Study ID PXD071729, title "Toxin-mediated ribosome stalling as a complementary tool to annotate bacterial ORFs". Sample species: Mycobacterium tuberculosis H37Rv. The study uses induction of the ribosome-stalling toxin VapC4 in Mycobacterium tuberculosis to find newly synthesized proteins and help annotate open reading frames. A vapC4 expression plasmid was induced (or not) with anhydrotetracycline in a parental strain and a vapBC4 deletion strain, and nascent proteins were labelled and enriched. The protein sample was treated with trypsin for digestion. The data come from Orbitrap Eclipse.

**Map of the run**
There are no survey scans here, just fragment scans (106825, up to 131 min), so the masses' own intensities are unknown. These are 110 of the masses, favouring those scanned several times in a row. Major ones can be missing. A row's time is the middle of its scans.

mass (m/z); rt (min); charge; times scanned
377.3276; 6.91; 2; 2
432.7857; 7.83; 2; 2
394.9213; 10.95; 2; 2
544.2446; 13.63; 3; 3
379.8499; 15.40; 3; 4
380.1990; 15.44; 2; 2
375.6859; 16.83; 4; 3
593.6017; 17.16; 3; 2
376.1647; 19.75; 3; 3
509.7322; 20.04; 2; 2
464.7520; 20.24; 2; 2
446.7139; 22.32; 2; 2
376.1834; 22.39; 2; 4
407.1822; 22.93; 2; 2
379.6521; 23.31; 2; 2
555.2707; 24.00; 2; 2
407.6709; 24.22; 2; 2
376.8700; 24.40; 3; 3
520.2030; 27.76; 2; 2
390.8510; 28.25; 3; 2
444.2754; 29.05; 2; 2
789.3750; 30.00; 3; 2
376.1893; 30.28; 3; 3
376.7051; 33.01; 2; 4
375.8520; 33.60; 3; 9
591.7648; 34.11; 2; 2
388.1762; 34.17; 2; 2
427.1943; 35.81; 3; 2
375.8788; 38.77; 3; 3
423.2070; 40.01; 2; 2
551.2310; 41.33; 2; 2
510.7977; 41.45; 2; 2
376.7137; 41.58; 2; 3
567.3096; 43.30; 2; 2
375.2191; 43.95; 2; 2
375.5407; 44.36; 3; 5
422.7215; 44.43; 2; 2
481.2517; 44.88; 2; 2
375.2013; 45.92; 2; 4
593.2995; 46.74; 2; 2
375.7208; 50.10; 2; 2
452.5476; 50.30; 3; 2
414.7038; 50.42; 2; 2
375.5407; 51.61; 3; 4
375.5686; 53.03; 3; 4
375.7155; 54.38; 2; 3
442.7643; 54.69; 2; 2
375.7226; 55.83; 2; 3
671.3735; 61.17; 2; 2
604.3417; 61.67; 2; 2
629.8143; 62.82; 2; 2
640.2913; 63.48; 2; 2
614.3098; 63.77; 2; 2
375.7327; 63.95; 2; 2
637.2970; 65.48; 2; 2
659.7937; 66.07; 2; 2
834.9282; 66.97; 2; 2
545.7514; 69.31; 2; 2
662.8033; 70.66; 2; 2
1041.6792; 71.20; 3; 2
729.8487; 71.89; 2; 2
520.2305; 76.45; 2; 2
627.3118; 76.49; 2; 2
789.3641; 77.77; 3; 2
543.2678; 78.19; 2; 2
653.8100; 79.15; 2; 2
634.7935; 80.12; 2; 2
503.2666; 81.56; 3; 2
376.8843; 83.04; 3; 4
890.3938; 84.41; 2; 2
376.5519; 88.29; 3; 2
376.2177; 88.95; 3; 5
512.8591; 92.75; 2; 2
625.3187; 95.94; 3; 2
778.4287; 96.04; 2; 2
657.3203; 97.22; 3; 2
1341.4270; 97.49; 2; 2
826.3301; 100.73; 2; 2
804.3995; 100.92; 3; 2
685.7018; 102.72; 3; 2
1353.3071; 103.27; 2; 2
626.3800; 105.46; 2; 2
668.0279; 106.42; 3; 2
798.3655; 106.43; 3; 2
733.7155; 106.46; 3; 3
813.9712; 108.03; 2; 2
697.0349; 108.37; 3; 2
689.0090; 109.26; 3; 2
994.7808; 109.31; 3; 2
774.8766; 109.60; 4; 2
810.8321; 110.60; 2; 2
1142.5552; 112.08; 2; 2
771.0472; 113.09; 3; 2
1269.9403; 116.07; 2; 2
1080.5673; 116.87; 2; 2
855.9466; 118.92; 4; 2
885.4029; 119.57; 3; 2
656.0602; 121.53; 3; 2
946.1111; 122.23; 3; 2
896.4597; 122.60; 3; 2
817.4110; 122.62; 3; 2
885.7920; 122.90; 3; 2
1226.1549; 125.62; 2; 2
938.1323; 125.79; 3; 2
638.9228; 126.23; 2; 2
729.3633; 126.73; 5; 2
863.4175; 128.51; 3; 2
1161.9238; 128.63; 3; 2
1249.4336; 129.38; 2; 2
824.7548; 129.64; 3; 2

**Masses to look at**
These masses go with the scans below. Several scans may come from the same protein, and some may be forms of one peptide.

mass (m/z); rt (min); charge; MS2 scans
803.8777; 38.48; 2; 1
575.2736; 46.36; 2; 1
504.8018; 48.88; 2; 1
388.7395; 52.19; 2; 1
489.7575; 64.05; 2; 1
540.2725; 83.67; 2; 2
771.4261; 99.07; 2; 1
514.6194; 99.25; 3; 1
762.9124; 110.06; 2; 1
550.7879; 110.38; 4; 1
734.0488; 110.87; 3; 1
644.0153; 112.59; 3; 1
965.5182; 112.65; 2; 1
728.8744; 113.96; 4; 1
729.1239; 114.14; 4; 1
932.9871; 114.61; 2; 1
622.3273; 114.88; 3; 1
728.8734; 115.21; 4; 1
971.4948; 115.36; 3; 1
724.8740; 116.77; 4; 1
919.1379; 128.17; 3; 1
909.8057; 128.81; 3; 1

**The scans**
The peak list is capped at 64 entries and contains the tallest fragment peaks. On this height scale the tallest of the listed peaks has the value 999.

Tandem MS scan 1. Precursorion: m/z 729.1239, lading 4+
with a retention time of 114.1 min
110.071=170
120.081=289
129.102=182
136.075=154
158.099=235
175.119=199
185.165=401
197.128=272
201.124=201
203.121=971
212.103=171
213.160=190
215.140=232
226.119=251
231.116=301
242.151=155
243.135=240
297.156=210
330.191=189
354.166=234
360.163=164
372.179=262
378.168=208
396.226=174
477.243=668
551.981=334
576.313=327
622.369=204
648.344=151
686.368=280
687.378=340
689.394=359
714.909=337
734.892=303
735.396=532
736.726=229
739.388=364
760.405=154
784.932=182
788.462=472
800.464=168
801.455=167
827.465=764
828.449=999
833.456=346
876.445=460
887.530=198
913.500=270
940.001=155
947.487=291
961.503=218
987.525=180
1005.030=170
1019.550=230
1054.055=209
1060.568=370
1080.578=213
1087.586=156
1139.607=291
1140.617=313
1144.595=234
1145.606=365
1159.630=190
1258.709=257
Marked peaks:
- y1, 175.119
- y6, 686.368
- y10, 1080.578
- y11++, 576.313
- y22++, 1139.607
- b2, 231.116
- b3, 360.163
- y6-CH4SO, 622.369
- a2, 203.121
- Imm-H, 110.071
- Imm-F, 120.081
Call: MVEAGFATVEDVDKAVVAGLSHPM[Oxidation]GPLR as its M+1 isotope
Confidence: 0.70
Next best: nothing close

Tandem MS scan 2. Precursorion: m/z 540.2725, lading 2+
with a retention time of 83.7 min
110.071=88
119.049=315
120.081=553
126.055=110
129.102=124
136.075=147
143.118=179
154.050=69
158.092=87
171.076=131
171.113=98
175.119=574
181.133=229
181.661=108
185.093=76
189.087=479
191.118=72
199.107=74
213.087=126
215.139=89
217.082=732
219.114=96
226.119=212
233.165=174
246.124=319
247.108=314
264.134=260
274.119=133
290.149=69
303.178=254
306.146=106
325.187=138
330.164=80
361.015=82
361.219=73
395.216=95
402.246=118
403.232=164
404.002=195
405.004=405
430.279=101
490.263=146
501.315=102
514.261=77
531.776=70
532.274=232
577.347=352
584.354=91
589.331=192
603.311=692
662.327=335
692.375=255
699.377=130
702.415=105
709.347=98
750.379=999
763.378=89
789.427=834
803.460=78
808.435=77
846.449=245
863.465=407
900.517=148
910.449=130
Marked peaks:
- y1, 175.119
- y2, 290.149
- y3, 403.232
- y4, 532.274
- y5, 603.311
- y6, 750.379
- y7, 863.465
- b2, 217.082
- b3, 330.164
- y1-NH3, 158.092
- y4-H2O, 514.261
- a2, 189.087
- Imm-F, 120.081
Call: SEIFAELDR
Confidence: 0.99
Next best: nothing close

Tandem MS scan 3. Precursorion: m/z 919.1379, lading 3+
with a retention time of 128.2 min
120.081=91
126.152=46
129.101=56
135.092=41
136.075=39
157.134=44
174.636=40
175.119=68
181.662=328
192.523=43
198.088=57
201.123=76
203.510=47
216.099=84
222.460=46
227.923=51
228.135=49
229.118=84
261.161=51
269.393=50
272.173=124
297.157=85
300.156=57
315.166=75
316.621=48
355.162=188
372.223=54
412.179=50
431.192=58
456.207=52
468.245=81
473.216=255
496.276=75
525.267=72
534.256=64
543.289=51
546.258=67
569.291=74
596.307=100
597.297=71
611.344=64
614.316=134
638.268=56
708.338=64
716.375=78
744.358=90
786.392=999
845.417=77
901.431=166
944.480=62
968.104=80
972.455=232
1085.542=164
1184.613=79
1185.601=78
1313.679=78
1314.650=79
Marked peaks:
- y1, 175.119
- y2, 272.173
- y6, 786.392
- y8, 972.455
- y9, 1085.542
- y10, 1184.613
- b2, 216.099
- b3, 315.166
- b6, 614.316
- y3-NH3, 473.216
- b2-H2O, 198.088
- b3-H2O, 297.157
- b5-H2O, 525.267
- b6-H2O, 596.307
- internal TV, 201.123
- internal DL, 229.118
- internal LF, 261.161
- internal DLA, 300.156
- internal PEQ, 355.162
- internal TPEQ, 456.207
- internal PEQL, 468.245
- internal PEQLFE, 744.358
- Imm-F, 120.081
Call: NTVDLAITPEQLFEVLADPQAW[Dioxidation]PR
Confidence: 0.40
Next best: nothing close

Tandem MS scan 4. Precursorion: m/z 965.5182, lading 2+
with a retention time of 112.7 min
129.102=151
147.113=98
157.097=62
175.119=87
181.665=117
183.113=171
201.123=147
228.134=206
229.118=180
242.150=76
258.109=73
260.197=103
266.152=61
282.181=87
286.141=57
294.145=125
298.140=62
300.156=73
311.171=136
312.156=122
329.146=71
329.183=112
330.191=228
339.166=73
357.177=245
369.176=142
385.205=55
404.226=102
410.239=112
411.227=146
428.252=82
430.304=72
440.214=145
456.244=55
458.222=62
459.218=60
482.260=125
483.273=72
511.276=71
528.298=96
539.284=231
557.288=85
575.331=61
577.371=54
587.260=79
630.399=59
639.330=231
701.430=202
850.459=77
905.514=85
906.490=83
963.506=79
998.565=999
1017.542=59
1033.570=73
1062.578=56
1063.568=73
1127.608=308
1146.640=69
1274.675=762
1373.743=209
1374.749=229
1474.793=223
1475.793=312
Marked peaks:
- y1, 175.119
- y4, 404.226
- y6, 630.399
- y7, 701.430
- y10, 998.565
- y11, 1127.608
- y12, 1274.675
- y13, 1373.743
- y14, 1474.793
- b3, 228.134
- b4, 357.177
- b5, 456.244
- b6, 557.288
- b4-H2O, 339.166
- b6-H2O, 539.284
- a4, 329.183
- a5, 428.252
- internal GV-CO, 129.102
- internal GV, 157.097
- internal VT-H2O, 183.113
- internal VT, 201.123
- internal VE, 229.118
- internal GVE, 286.141
- internal EPA, 298.140
- internal PAEA, 369.176
- internal GVEV, 385.205
- internal PAEAL, 482.260
- y13 isotope, 1374.749
- y14 isotope, 1475.793
Call: AGVEVTVFEPAEALITAGR
Confidence: 0.99
Next best: nothing close

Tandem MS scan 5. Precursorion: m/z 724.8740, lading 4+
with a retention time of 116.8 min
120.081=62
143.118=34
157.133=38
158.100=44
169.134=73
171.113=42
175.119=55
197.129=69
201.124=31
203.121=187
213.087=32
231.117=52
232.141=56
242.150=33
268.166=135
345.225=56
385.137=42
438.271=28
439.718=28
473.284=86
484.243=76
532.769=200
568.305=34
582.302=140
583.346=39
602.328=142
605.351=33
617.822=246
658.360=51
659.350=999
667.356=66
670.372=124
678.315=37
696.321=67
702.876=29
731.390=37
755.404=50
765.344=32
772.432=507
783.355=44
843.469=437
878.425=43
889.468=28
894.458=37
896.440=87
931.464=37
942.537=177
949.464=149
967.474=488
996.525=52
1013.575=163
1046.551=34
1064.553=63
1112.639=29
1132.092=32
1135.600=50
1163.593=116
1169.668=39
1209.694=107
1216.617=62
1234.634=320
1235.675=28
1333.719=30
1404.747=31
Marked peaks:
- y1, 175.119
- y6, 670.372
- y8, 894.458
- y10, 1064.553
- y11, 1135.600
- y11++, 568.305
- y13, 1333.719
- y26+++, 889.468
- b2, 231.117
- y10-H2O, 1046.551
- y13-H2O++, 658.360
- a2, 203.121
- Imm-F, 120.081
Call: MVEAGFATVEDVDKAVVAGLSHPMGPLR
Confidence: 0.90
Next best: nothing close

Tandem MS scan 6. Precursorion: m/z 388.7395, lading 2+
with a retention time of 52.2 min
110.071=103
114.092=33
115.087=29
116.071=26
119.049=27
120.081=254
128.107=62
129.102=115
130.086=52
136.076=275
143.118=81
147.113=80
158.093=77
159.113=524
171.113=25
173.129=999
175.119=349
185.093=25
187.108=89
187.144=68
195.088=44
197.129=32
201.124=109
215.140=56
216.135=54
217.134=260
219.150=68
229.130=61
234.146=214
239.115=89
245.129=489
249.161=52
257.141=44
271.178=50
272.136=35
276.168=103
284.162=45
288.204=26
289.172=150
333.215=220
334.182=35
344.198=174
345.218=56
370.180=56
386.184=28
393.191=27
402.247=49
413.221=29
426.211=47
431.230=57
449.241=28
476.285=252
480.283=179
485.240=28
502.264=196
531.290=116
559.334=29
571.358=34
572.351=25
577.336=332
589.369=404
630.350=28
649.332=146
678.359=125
Marked peaks:
- y1, 147.113
- b4, 431.230
- b5, 559.334
- y1-H2O, 129.102
- y1-NH3, 130.086
- y2-NH3, 201.124
- b4-H2O, 413.221
Call: LAM[Oxidation]VKAK
Confidence: 0.60
Next best: nothing close

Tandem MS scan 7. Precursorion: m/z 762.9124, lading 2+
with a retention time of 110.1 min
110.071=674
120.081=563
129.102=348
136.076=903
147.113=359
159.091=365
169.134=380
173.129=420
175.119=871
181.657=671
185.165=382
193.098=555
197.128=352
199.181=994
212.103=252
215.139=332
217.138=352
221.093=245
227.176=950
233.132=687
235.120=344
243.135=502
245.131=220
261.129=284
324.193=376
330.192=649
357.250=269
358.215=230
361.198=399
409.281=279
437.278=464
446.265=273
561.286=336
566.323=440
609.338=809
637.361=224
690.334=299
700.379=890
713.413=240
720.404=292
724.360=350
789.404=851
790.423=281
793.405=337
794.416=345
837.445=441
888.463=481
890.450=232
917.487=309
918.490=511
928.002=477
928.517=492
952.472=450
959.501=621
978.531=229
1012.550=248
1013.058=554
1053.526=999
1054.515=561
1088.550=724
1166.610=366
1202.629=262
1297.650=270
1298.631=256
Marked peaks:
- y1, 147.113
- y4, 446.265
- y5, 561.286
- y6, 690.334
- y7, 789.404
- y8, 888.463
- y9, 959.501
- y10, 1088.550
- b3, 324.193
- b4, 437.278
- b5, 566.323
- b6, 637.361
- y1-H2O, 129.102
- a2, 197.128
- a4, 409.281
Call: [Gln->pyro-Glu]-QLVIEAVVEDEAVK
Confidence: 0.99
Next best: nothing close
Probable co-eluting peptide: LLMLTDIDGLYTR (2+), giving y1 175.119, b2 227.176, b3 358.215, y5 609.338, y7 837.445, y8 952.472, y9 1053.526, y10 1166.610, y11 1297.650

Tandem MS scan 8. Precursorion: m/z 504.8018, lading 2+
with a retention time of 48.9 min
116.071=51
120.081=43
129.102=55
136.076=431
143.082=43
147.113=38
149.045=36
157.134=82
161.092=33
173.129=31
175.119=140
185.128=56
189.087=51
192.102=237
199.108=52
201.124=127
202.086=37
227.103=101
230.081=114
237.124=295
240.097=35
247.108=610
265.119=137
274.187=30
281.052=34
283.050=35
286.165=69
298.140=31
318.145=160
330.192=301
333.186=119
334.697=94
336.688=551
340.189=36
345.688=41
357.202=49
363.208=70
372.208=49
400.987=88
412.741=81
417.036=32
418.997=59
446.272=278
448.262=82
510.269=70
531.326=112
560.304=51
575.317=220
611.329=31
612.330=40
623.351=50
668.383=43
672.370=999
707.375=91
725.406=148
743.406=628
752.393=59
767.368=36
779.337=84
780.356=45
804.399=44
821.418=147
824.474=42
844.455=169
Marked peaks: no ion series assigned
Call: unknown
Seems to contain ions of: YTAPEISAR (2+), giving y1 175.119, b2 265.119, y3 333.186, y4 446.272, y5 575.317, y6 672.370, y7 743.406, y8 844.455

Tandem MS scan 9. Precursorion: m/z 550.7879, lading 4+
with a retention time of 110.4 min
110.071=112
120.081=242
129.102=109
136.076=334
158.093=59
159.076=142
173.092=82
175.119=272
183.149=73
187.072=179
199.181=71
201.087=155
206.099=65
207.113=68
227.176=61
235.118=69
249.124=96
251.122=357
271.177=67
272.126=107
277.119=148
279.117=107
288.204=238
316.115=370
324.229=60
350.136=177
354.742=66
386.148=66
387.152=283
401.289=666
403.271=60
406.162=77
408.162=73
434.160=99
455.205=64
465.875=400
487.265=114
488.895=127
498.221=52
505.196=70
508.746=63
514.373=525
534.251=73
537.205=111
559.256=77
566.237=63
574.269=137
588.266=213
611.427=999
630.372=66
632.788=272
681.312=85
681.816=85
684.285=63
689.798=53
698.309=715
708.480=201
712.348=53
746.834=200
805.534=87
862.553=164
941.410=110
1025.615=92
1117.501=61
Marked peaks:
- y1, 175.119
- y2, 288.204
- y3, 401.289
- y4, 514.373
- y5, 611.427
- y6, 708.480
- y6++, 354.742
- y7, 805.534
- y7++, 403.271
- y8, 862.553
- y9, 1025.615
- y11++, 630.372
- b2, 279.117
- b3, 408.162
- b4, 537.205
- b7, 941.410
- b9++, 588.266
- b11++, 698.309
- b11+++, 465.875
- b12++, 746.834
- b12+++, 498.221
- y1-NH3, 158.093
- y2-NH3, 271.177
- b11-NH3++, 689.798
- a2, 251.122
- internal LL-CO, 199.181
- internal LL, 227.176
- internal PH, 235.118
- internal FE-CO, 249.124
- internal FE, 277.119
- internal PLL, 324.229
- internal FEE, 406.162
- internal PHYG, 455.205
- Imm-H, 110.071
- Imm-F, 120.081
- Imm-Y, 136.076
Call: MFEEFKEPHYGPPPLLLR
Confidence: 0.99
Next best: nothing close

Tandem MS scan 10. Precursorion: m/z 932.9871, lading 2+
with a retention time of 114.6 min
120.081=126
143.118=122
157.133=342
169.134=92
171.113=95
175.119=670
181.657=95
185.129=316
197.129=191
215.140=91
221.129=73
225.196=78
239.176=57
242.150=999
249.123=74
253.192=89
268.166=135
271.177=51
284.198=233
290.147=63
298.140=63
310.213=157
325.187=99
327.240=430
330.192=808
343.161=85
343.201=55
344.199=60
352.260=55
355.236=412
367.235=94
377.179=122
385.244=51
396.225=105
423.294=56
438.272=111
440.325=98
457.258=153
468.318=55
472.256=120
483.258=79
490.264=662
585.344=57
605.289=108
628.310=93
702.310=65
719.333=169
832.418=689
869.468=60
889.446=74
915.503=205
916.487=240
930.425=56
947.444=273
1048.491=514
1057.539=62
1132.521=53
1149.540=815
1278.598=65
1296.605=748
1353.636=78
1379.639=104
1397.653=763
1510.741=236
Marked peaks:
- y1, 175.119
- y2, 290.147
- y3, 377.179
- y4, 490.264
- y5, 605.289
- y6, 719.333
- y7, 832.418
- y8, 947.444
- y9, 1048.491
- y10, 1149.540
- y11, 1296.605
- y12, 1397.653
- y13, 1510.741
- b2, 185.129
- b3, 242.150
- b4, 355.236
- b5, 468.318
- y4-H2O, 472.256
- y6-NH3, 702.310
- y8-NH3, 930.425
- y10-NH3, 1132.521
- y11-H2O, 1278.598
- y12-H2O, 1379.639
- a2, 157.133
- a4, 327.240
- a5, 440.325
- internal LG-CO, 143.118
- internal LG, 171.113
- internal LT-H2O, 197.129
- internal LT, 215.140
- internal TF-CO, 221.129
- internal TF, 249.123
- internal LGL, 284.198
- internal DLN, 343.161
- internal GLLT, 385.244
- Imm-F, 120.081
Call: ALGLLTFTTDLNDLSDR
Confidence: 0.99
Next best: nothing close

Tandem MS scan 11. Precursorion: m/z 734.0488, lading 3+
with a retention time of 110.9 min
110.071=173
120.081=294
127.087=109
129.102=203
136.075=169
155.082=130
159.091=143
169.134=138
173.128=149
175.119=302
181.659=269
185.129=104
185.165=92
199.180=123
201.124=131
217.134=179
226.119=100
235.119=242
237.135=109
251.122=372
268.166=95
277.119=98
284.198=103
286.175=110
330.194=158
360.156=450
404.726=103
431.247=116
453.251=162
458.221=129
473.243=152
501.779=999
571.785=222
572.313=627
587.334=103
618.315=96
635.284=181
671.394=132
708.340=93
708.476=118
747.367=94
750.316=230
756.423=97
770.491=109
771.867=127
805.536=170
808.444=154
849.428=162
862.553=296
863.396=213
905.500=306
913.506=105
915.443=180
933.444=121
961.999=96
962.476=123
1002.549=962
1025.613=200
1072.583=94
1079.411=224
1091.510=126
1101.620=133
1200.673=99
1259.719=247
Same neutral mass as scan 9, in a different charge state and at about the same time. The peaks in common include that scan's y1, y6, y7, y8 and y9.
Marked peaks:
- y1, 175.119
- y6, 708.476
- y7, 805.536
- y8, 862.553
- y9, 1025.613
- y11, 1259.719
- a2, 251.122
- Imm-H, 110.071
- Imm-F, 120.081
- Imm-Y, 136.075
Call: MFEEFKEPHYGPPPLLLR
Confidence: 0.90
Next best: nothing close
Probable co-eluting peptide: TM[Oxidation]HFGDGTSEPFDLLAVVPPHVPSAAAR (4+), giving y6 572.313, y8 808.444, y9 905.500, y10 1002.549, b10 1079.411, y11 1101.620

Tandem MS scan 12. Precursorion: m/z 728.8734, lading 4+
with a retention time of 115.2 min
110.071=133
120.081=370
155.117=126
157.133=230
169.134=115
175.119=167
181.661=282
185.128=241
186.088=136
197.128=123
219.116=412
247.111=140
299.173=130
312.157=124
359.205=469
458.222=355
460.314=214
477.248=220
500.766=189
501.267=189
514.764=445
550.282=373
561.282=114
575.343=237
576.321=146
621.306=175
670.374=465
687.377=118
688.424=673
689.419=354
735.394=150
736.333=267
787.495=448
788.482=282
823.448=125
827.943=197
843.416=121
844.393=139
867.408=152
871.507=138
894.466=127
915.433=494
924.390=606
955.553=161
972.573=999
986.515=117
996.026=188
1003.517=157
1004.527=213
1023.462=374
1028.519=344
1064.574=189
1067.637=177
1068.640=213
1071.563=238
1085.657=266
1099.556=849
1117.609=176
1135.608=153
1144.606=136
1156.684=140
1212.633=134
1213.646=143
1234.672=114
Relative to scan 5, this peptide measures about 16.00 Da heavier. The peaks in common include scan 5's y1, y6, y8, y10 and y11. Shifted by that mass: that scan's b2 to 247.111.
Marked peaks:
- y1, 175.119
- y6, 670.374
- y8, 894.466
- y10, 1064.574
- y11, 1135.608
- y12, 1234.672
- y19++, 996.026
- b2, 247.111
- b25+++, 843.416
- y11-H2O, 1117.609
- b3-CH4SO, 312.157
- a2, 219.116
- Imm-H, 110.071
- Imm-F, 120.081
Call: M[Oxidation]VEAGFATVEDVDKAVVAGLSHPMGPLR
Confidence: 0.90
Next best: nothing close
Probable co-eluting peptide: FEQRPGEALALGQVLDTLVK (3+), giving y4 460.314, b4 561.282, y5 575.343, y6 688.424, y7 787.495, b7 844.393, b8 915.433, y9 972.573, b9 1028.519, y10 1085.657, b10 1099.556, b11 1212.633

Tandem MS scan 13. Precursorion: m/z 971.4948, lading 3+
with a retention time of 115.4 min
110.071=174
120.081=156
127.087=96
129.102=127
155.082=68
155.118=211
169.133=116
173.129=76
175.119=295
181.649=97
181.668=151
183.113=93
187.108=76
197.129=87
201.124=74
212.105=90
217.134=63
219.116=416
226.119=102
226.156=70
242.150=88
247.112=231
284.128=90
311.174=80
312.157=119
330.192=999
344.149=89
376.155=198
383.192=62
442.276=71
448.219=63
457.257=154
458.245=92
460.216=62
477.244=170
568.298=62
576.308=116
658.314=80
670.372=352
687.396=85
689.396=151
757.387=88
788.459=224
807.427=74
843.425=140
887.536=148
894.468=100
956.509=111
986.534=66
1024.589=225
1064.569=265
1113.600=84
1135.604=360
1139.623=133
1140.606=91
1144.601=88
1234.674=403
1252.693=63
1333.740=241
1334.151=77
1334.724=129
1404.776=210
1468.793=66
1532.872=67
The same neutral mass as scan 12, in a different charge state and at about the same time. The peaks in common include that scan's b2, y1, y6, y8, y10, y11 and y12.
Marked peaks:
- y1, 175.119
- y4, 442.276
- y6, 670.372
- y7, 807.427
- y8, 894.468
- y10, 1064.569
- y11, 1135.604
- y11++, 568.298
- y12, 1234.674
- y13, 1333.740
- y14, 1404.776
- y15, 1532.872
- b2, 247.112
- b3, 376.155
- b2-CH4SO, 183.113
- b3-CH4SO, 312.157
- b4-CH4SO, 383.192
- a2, 219.116
- internal AGL, 242.150
- Imm-H, 110.071
- Imm-F, 120.081
Call: M[Oxidation]VEAGFATVEDVDKAVVAGLSHPMGPLR
Confidence: 0.90
Next best: nothing close

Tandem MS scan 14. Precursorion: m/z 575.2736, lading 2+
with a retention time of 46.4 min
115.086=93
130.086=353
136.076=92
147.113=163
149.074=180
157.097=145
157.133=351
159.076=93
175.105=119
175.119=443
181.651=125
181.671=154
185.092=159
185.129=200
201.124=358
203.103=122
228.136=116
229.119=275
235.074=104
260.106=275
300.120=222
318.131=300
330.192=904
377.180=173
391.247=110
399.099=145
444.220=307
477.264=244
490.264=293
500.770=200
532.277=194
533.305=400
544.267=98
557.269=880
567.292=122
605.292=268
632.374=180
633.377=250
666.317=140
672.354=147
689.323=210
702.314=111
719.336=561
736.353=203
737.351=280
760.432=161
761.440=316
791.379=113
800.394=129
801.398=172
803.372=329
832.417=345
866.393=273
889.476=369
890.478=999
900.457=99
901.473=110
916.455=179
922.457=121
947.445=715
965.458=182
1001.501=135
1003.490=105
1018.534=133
Relative to scan 10, the neutral mass is about 715.43 Da lighter. The peaks in common include that scan's y1, y3, y4, y5, y6, y7 and y8.
Marked peaks:
- y1, 175.119
- y3, 377.180
- y4, 490.264
- y5, 605.292
- y6, 719.336
- y7, 832.417
- y8, 947.445
- b2, 203.103
- b3, 318.131
- y6-NH3, 702.314
- b2-H2O, 185.092
- b3-H2O, 300.120
Call: TTDLNDLSDR
Confidence: 0.99
Next best: nothing close

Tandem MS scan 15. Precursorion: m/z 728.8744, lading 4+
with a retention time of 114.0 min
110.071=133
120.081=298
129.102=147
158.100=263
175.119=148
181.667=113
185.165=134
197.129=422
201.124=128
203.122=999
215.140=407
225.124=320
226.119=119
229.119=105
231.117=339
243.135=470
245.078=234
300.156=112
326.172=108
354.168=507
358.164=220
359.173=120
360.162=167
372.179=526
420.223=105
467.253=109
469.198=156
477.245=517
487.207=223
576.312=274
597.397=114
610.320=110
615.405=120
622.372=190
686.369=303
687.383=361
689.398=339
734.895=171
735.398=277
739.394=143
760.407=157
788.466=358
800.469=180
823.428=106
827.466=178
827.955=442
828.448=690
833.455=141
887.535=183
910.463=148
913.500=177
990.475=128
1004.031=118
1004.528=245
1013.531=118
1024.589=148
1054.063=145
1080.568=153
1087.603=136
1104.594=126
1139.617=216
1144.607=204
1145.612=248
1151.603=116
Relative to scan 5, this peptide measures about 16.00 Da heavier. Shared peaks include scan 5's b2 and y1. Shifted by that mass, divided by the ion's charge: that scan's y6 to 686.369, y8 to 910.463, y10 to 1080.568, y11 to 1151.603, y11++ to 576.312.
Marked peaks:
- y1, 175.119
- y6, 686.369
- y7, 823.428
- y8, 910.463
- y10, 1080.568
- y11, 1151.603
- y11++, 576.312
- y19++, 1004.031
- y22++, 1139.617
- b2, 231.117
- b3, 360.162
- y6-CH4SO, 622.372
- y11-CH4SO, 1087.603
- a2, 203.122
- internal VEA, 300.156
- Imm-H, 110.071
- Imm-F, 120.081
- y19++ isotope, 1004.528
Call: MVEAGFATVEDVDKAVVAGLSHPM[Oxidation]GPLR
Confidence: 0.90
Next best: nothing close
Probable co-eluting peptide: KPFQSVIADTGISVSEIDHVVLVGGSTR (4+), giving y4 420.223, y5 477.245, b6 687.383, y7 689.398, y8 788.466, b7 800.469, y9 887.535, b11 1144.607

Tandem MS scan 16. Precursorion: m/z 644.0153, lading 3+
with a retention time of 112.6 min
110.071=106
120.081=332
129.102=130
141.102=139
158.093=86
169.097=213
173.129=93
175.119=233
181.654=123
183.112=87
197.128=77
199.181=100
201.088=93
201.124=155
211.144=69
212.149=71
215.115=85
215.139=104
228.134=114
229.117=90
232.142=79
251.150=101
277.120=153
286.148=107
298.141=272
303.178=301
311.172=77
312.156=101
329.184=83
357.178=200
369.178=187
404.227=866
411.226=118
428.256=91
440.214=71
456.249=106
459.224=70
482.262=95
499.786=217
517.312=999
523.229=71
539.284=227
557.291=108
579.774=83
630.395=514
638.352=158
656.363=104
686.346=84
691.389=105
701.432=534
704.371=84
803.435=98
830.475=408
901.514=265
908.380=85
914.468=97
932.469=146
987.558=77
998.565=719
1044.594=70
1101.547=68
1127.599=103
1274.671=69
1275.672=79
Same neutral mass as scan 4, in a different charge state and at about the same time. Recurring here: that scan's b6, y1, y4, y6, y7, y10, y11 and y12.
Marked peaks:
- y1, 175.119
- y2, 232.142
- y3, 303.178
- y4, 404.227
- y5, 517.312
- y6, 630.395
- y7, 701.432
- y8, 830.475
- y9, 901.514
- y10, 998.565
- y10++, 499.786
- y11, 1127.599
- y12, 1274.671
- b3, 228.134
- b4, 357.178
- b5, 456.249
- b6, 557.291
- b7, 656.363
- b8, 803.435
- b9, 932.469
- y1-NH3, 158.093
- y2-NH3, 215.115
- y3-NH3, 286.148
- b6-H2O, 539.284
- b7-H2O, 638.352
- b9-H2O, 914.468
- a4, 329.184
- internal PA-CO, 141.102
- internal PA, 169.097
- internal VT-CO, 173.129
- internal VT-H2O, 183.112
- internal IT-H2O, 197.128
- internal AE, 201.088
- internal VT, 201.124
- internal IT, 215.139
- internal VE, 229.117
- internal FE, 277.120
- internal EPA, 298.141
- internal PAEA, 369.178
- internal PAEAL, 482.262
- Imm-F, 120.081
- y12 isotope, 1275.672
Call: AGVEVTVFEPAEALITAGR
Confidence: 0.99
Next best: nothing close

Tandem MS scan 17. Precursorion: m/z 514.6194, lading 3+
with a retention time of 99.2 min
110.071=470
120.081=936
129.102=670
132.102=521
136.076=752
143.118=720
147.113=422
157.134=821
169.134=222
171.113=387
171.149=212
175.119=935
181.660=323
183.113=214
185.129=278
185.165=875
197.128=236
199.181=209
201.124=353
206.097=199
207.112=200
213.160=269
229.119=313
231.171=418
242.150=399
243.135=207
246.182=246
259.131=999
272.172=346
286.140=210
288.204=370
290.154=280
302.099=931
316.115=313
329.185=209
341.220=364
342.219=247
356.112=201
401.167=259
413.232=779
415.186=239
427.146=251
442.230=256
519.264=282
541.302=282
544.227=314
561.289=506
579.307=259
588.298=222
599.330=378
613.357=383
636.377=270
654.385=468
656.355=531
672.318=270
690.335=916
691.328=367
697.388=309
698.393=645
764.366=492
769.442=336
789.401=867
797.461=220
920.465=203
Against scan 7, this peptide measures about 17.03 Da heavier. The peaks in common include scan 7's y1, y5, y6 and y7. Moved by the same mass: that scan's b3 to 341.220, b6 to 654.385.
Marked peaks:
- y1, 147.113
- y2, 246.182
- y5, 561.289
- y6, 690.335
- y7, 789.401
- b2, 242.150
- b3, 341.220
- b6, 654.385
- y1-H2O, 129.102
- y6-H2O, 672.318
- y13-H2O++, 698.393
- b6-H2O, 636.377
- internal DEA, 316.115
- internal DEAV, 415.186
Call: QLVIEAVVEDEAVK
Confidence: 0.98
Next best: nothing close

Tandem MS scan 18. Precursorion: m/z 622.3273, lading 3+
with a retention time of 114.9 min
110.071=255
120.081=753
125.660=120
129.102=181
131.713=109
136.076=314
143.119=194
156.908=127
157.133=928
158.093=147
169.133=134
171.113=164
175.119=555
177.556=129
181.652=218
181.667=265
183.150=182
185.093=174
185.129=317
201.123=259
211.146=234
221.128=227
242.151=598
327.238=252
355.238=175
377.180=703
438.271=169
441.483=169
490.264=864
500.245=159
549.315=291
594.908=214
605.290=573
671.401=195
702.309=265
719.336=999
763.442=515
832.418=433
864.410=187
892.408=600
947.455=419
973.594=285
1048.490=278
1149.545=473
Same neutral mass as scan 10, at another charge and at about the same time. The peaks in common include that scan's y3, y4, y5, y6, y7, y8, y9 and y10.
Marked peaks:
- y1, 175.119
- y3, 377.180
- y4, 490.264
- y5, 605.290
- y6, 719.336
- y7, 832.418
- y8, 947.455
- y9, 1048.490
- y10, 1149.545
- b2, 185.129
- b3, 242.151
- b4, 355.238
- y1-NH3, 158.093
- y6-NH3, 702.309
- a2, 157.133
- a4, 327.238
- internal LG-CO, 143.119
- internal LG, 171.113
- internal LS, 201.123
- Imm-F, 120.081
Call: ALGLLTFTTDLNDLSDR
Confidence: 0.99
Next best: nothing close

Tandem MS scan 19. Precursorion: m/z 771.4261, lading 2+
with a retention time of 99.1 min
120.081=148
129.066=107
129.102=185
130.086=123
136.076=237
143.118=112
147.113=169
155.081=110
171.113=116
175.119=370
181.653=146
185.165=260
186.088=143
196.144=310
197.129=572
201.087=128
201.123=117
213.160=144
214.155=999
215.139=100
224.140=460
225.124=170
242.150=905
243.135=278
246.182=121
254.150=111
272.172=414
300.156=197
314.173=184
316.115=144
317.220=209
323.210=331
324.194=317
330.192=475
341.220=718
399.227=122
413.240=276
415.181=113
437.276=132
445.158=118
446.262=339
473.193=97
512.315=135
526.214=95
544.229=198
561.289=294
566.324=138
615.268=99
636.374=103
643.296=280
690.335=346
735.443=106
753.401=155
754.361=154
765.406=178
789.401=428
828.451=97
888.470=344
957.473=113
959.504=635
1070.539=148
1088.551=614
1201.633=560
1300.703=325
Same neutral mass as scan 17, at another charge and at about the same time. The peaks in common include that scan's b2, b3, y1, y2, y5, y6 and y7.
Marked peaks:
- y1, 147.113
- y2, 246.182
- y3, 317.220
- y4, 446.262
- y5, 561.289
- y6, 690.335
- y7, 789.401
- y8, 888.470
- y9, 959.504
- y10, 1088.551
- y11, 1201.633
- y12, 1300.703
- b2, 242.150
- b3, 341.220
- y1-H2O, 129.102
- y1-NH3, 130.086
- y10-H2O, 1070.539
- b2-H2O, 224.140
- b2-NH3, 225.124
- b3-H2O, 323.210
- b3-NH3, 324.194
- b4-NH3, 437.276
- b5-NH3, 566.324
- b6-H2O, 636.374
- b7-H2O, 735.443
- a2, 214.155
- internal AV-CO, 143.118
- internal AV, 171.113
- internal LV-CO, 185.165
- internal EA, 201.087
- internal LV, 213.160
- internal IE-CO, 215.139
- internal IE, 243.135
- internal EAV, 300.156
- internal IEA, 314.173
- internal DEA, 316.115
- internal EAVV, 399.227
- internal VIEA, 413.240
- internal DEAV, 415.181
- internal EDEA, 445.158
Call: QLVIEAVVEDEAVK
Confidence: 0.99
Next best: nothing close

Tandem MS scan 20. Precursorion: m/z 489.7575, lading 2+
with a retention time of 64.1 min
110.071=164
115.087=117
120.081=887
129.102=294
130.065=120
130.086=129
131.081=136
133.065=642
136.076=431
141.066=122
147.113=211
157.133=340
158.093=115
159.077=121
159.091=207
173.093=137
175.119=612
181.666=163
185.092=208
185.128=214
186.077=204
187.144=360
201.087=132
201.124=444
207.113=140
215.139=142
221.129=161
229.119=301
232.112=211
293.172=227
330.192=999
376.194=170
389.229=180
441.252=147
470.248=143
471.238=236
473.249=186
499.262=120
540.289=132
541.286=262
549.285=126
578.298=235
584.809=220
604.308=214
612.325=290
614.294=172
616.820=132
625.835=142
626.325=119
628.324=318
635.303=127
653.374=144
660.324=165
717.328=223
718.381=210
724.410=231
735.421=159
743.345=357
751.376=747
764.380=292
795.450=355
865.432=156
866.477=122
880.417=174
Marked peaks:
- y1, 147.113
- y5, 578.298
- y6, 764.380
- y7, 865.432
- b2, 215.139
- y1-H2O, 129.102
- y1-NH3, 130.086
- a2, 187.144
- Imm-W, 159.091
Call: LTWTMAQK
Confidence: 0.90
Next best: nothing close
Probable co-eluting peptide: RVDQDELAAASHR (3+), giving y1 175.119, y4 470.248, b4 499.262, y5 541.286, y6 612.325, b5 614.294

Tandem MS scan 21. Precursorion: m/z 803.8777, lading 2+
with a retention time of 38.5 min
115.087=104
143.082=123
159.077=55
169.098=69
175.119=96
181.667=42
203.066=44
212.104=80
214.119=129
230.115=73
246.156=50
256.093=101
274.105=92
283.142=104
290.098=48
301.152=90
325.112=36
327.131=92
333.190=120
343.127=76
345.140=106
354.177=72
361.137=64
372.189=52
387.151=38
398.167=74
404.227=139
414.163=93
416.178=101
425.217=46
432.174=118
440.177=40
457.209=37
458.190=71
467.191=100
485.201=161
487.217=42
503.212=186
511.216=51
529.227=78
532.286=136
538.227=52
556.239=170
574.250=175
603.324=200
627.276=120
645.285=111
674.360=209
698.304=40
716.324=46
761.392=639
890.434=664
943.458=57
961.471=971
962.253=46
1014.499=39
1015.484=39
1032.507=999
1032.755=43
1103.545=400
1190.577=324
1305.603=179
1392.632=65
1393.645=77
Marked peaks: no ion series assigned
Call: none found
Seems to contain ions of: AAASDSAAAESAAQASAR (2+), giving b2 143.082, y1 175.119, b3 214.119, y2 246.156, b4 301.152, y3 333.190, y4 404.227, b5 416.178, b6 503.212, y5 532.286, b7 574.250, y6 603.324, b8 645.285, y7 674.360, b9 716.324, y8 761.392, y9 890.434, y10 961.471, y11 1032.507, y12 1103.545, y13 1190.577, y14 1305.603, y15 1392.632

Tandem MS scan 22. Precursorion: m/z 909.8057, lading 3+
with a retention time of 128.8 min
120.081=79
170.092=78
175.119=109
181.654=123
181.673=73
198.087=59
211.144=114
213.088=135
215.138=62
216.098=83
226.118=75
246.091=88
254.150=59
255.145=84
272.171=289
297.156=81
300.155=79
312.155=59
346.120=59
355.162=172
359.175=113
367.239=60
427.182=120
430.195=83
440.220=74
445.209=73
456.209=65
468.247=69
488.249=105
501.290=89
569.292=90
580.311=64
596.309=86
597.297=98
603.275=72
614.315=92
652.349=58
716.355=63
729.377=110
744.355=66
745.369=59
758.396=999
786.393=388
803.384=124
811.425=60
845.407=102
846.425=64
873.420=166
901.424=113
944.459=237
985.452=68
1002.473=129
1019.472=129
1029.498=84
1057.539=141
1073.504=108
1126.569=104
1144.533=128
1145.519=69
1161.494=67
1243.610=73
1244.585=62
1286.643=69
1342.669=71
Marked peaks:
- y1, 175.119
- y2, 272.171
- y6, 758.396
- y7, 873.420
- y8, 944.459
- y9, 1057.539
- b2, 216.098
- b4, 430.195
- b6, 614.315
- y2-NH3, 255.145
- b2-H2O, 198.087
- b3-H2O, 297.156
- b6-H2O, 596.309
- b8-NH3, 811.425
- internal DLA, 300.155
- internal PEQ, 355.162
- internal TPEQ, 456.209
- internal PEQL, 468.247
- internal PEQLFE, 744.355
- Imm-F, 120.081
Call: NTVDLAITPEQLFEVLADPQAW[Trp->Kynurenin]PR
Confidence: 0.35
Next best: nothing close

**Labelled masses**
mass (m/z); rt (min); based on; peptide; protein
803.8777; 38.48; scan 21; unlabelled; -
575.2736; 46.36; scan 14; TTDLNDLSDR; fadB2
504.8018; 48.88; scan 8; unlabelled; -
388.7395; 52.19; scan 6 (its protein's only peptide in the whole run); LAM[Oxidation]VKAK (uncertain); Uncharacterized protein (A0ABD4Q6B1), if the peptide is right (rests on one peptide)
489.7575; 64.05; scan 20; LTWTMAQK; Rv2574
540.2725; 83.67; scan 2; SEIFAELDR; fadB2
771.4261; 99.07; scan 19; QLVIEAVVEDEAVK; fadB2
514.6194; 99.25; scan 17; QLVIEAVVEDEAVK; fadB2
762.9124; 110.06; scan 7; [Gln->pyro-Glu]-QLVIEAVVEDEAVK; fadB2
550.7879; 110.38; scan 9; MFEEFKEPHYGPPPLLLR; fadB2
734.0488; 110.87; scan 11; MFEEFKEPHYGPPPLLLR; fadB2
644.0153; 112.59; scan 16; AGVEVTVFEPAEALITAGR; fadB2
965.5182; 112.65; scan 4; AGVEVTVFEPAEALITAGR; fadB2
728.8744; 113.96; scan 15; MVEAGFATVEDVDKAVVAGLSHPM[Oxidation]GPLR; fadB2
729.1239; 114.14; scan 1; MVEAGFATVEDVDKAVVAGLSHPM[Oxidation]GPLR as its M+1 isotope (uncertain); fadB2, if the peptide is right
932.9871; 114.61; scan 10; ALGLLTFTTDLNDLSDR; fadB2
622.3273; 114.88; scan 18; ALGLLTFTTDLNDLSDR; fadB2
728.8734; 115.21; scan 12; M[Oxidation]VEAGFATVEDVDKAVVAGLSHPMGPLR; fadB2
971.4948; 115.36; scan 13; M[Oxidation]VEAGFATVEDVDKAVVAGLSHPMGPLR; fadB2
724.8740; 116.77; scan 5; MVEAGFATVEDVDKAVVAGLSHPMGPLR; fadB2
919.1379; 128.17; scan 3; NTVDLAITPEQLFEVLADPQAW[Dioxidation]PR (only a guess); Rv2574, if the peptide is right
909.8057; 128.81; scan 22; NTVDLAITPEQLFEVLADPQAW[Trp->Kynurenin]PR (only a guess); Rv2574, if the peptide is right

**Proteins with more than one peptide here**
- Scans 2, 4, 5, 7, 9, 10, 11, 12, 13, 14, 15, 16, 17, 18 and 19: 7 peptides of 3-hydroxybutyryl-CoA dehydrogenase (fadB2, P9WNP7). These scans cover residues 27-45, 69-108, 207-234 and 251-268 of its 286 residues. Scan 1 may belong here too.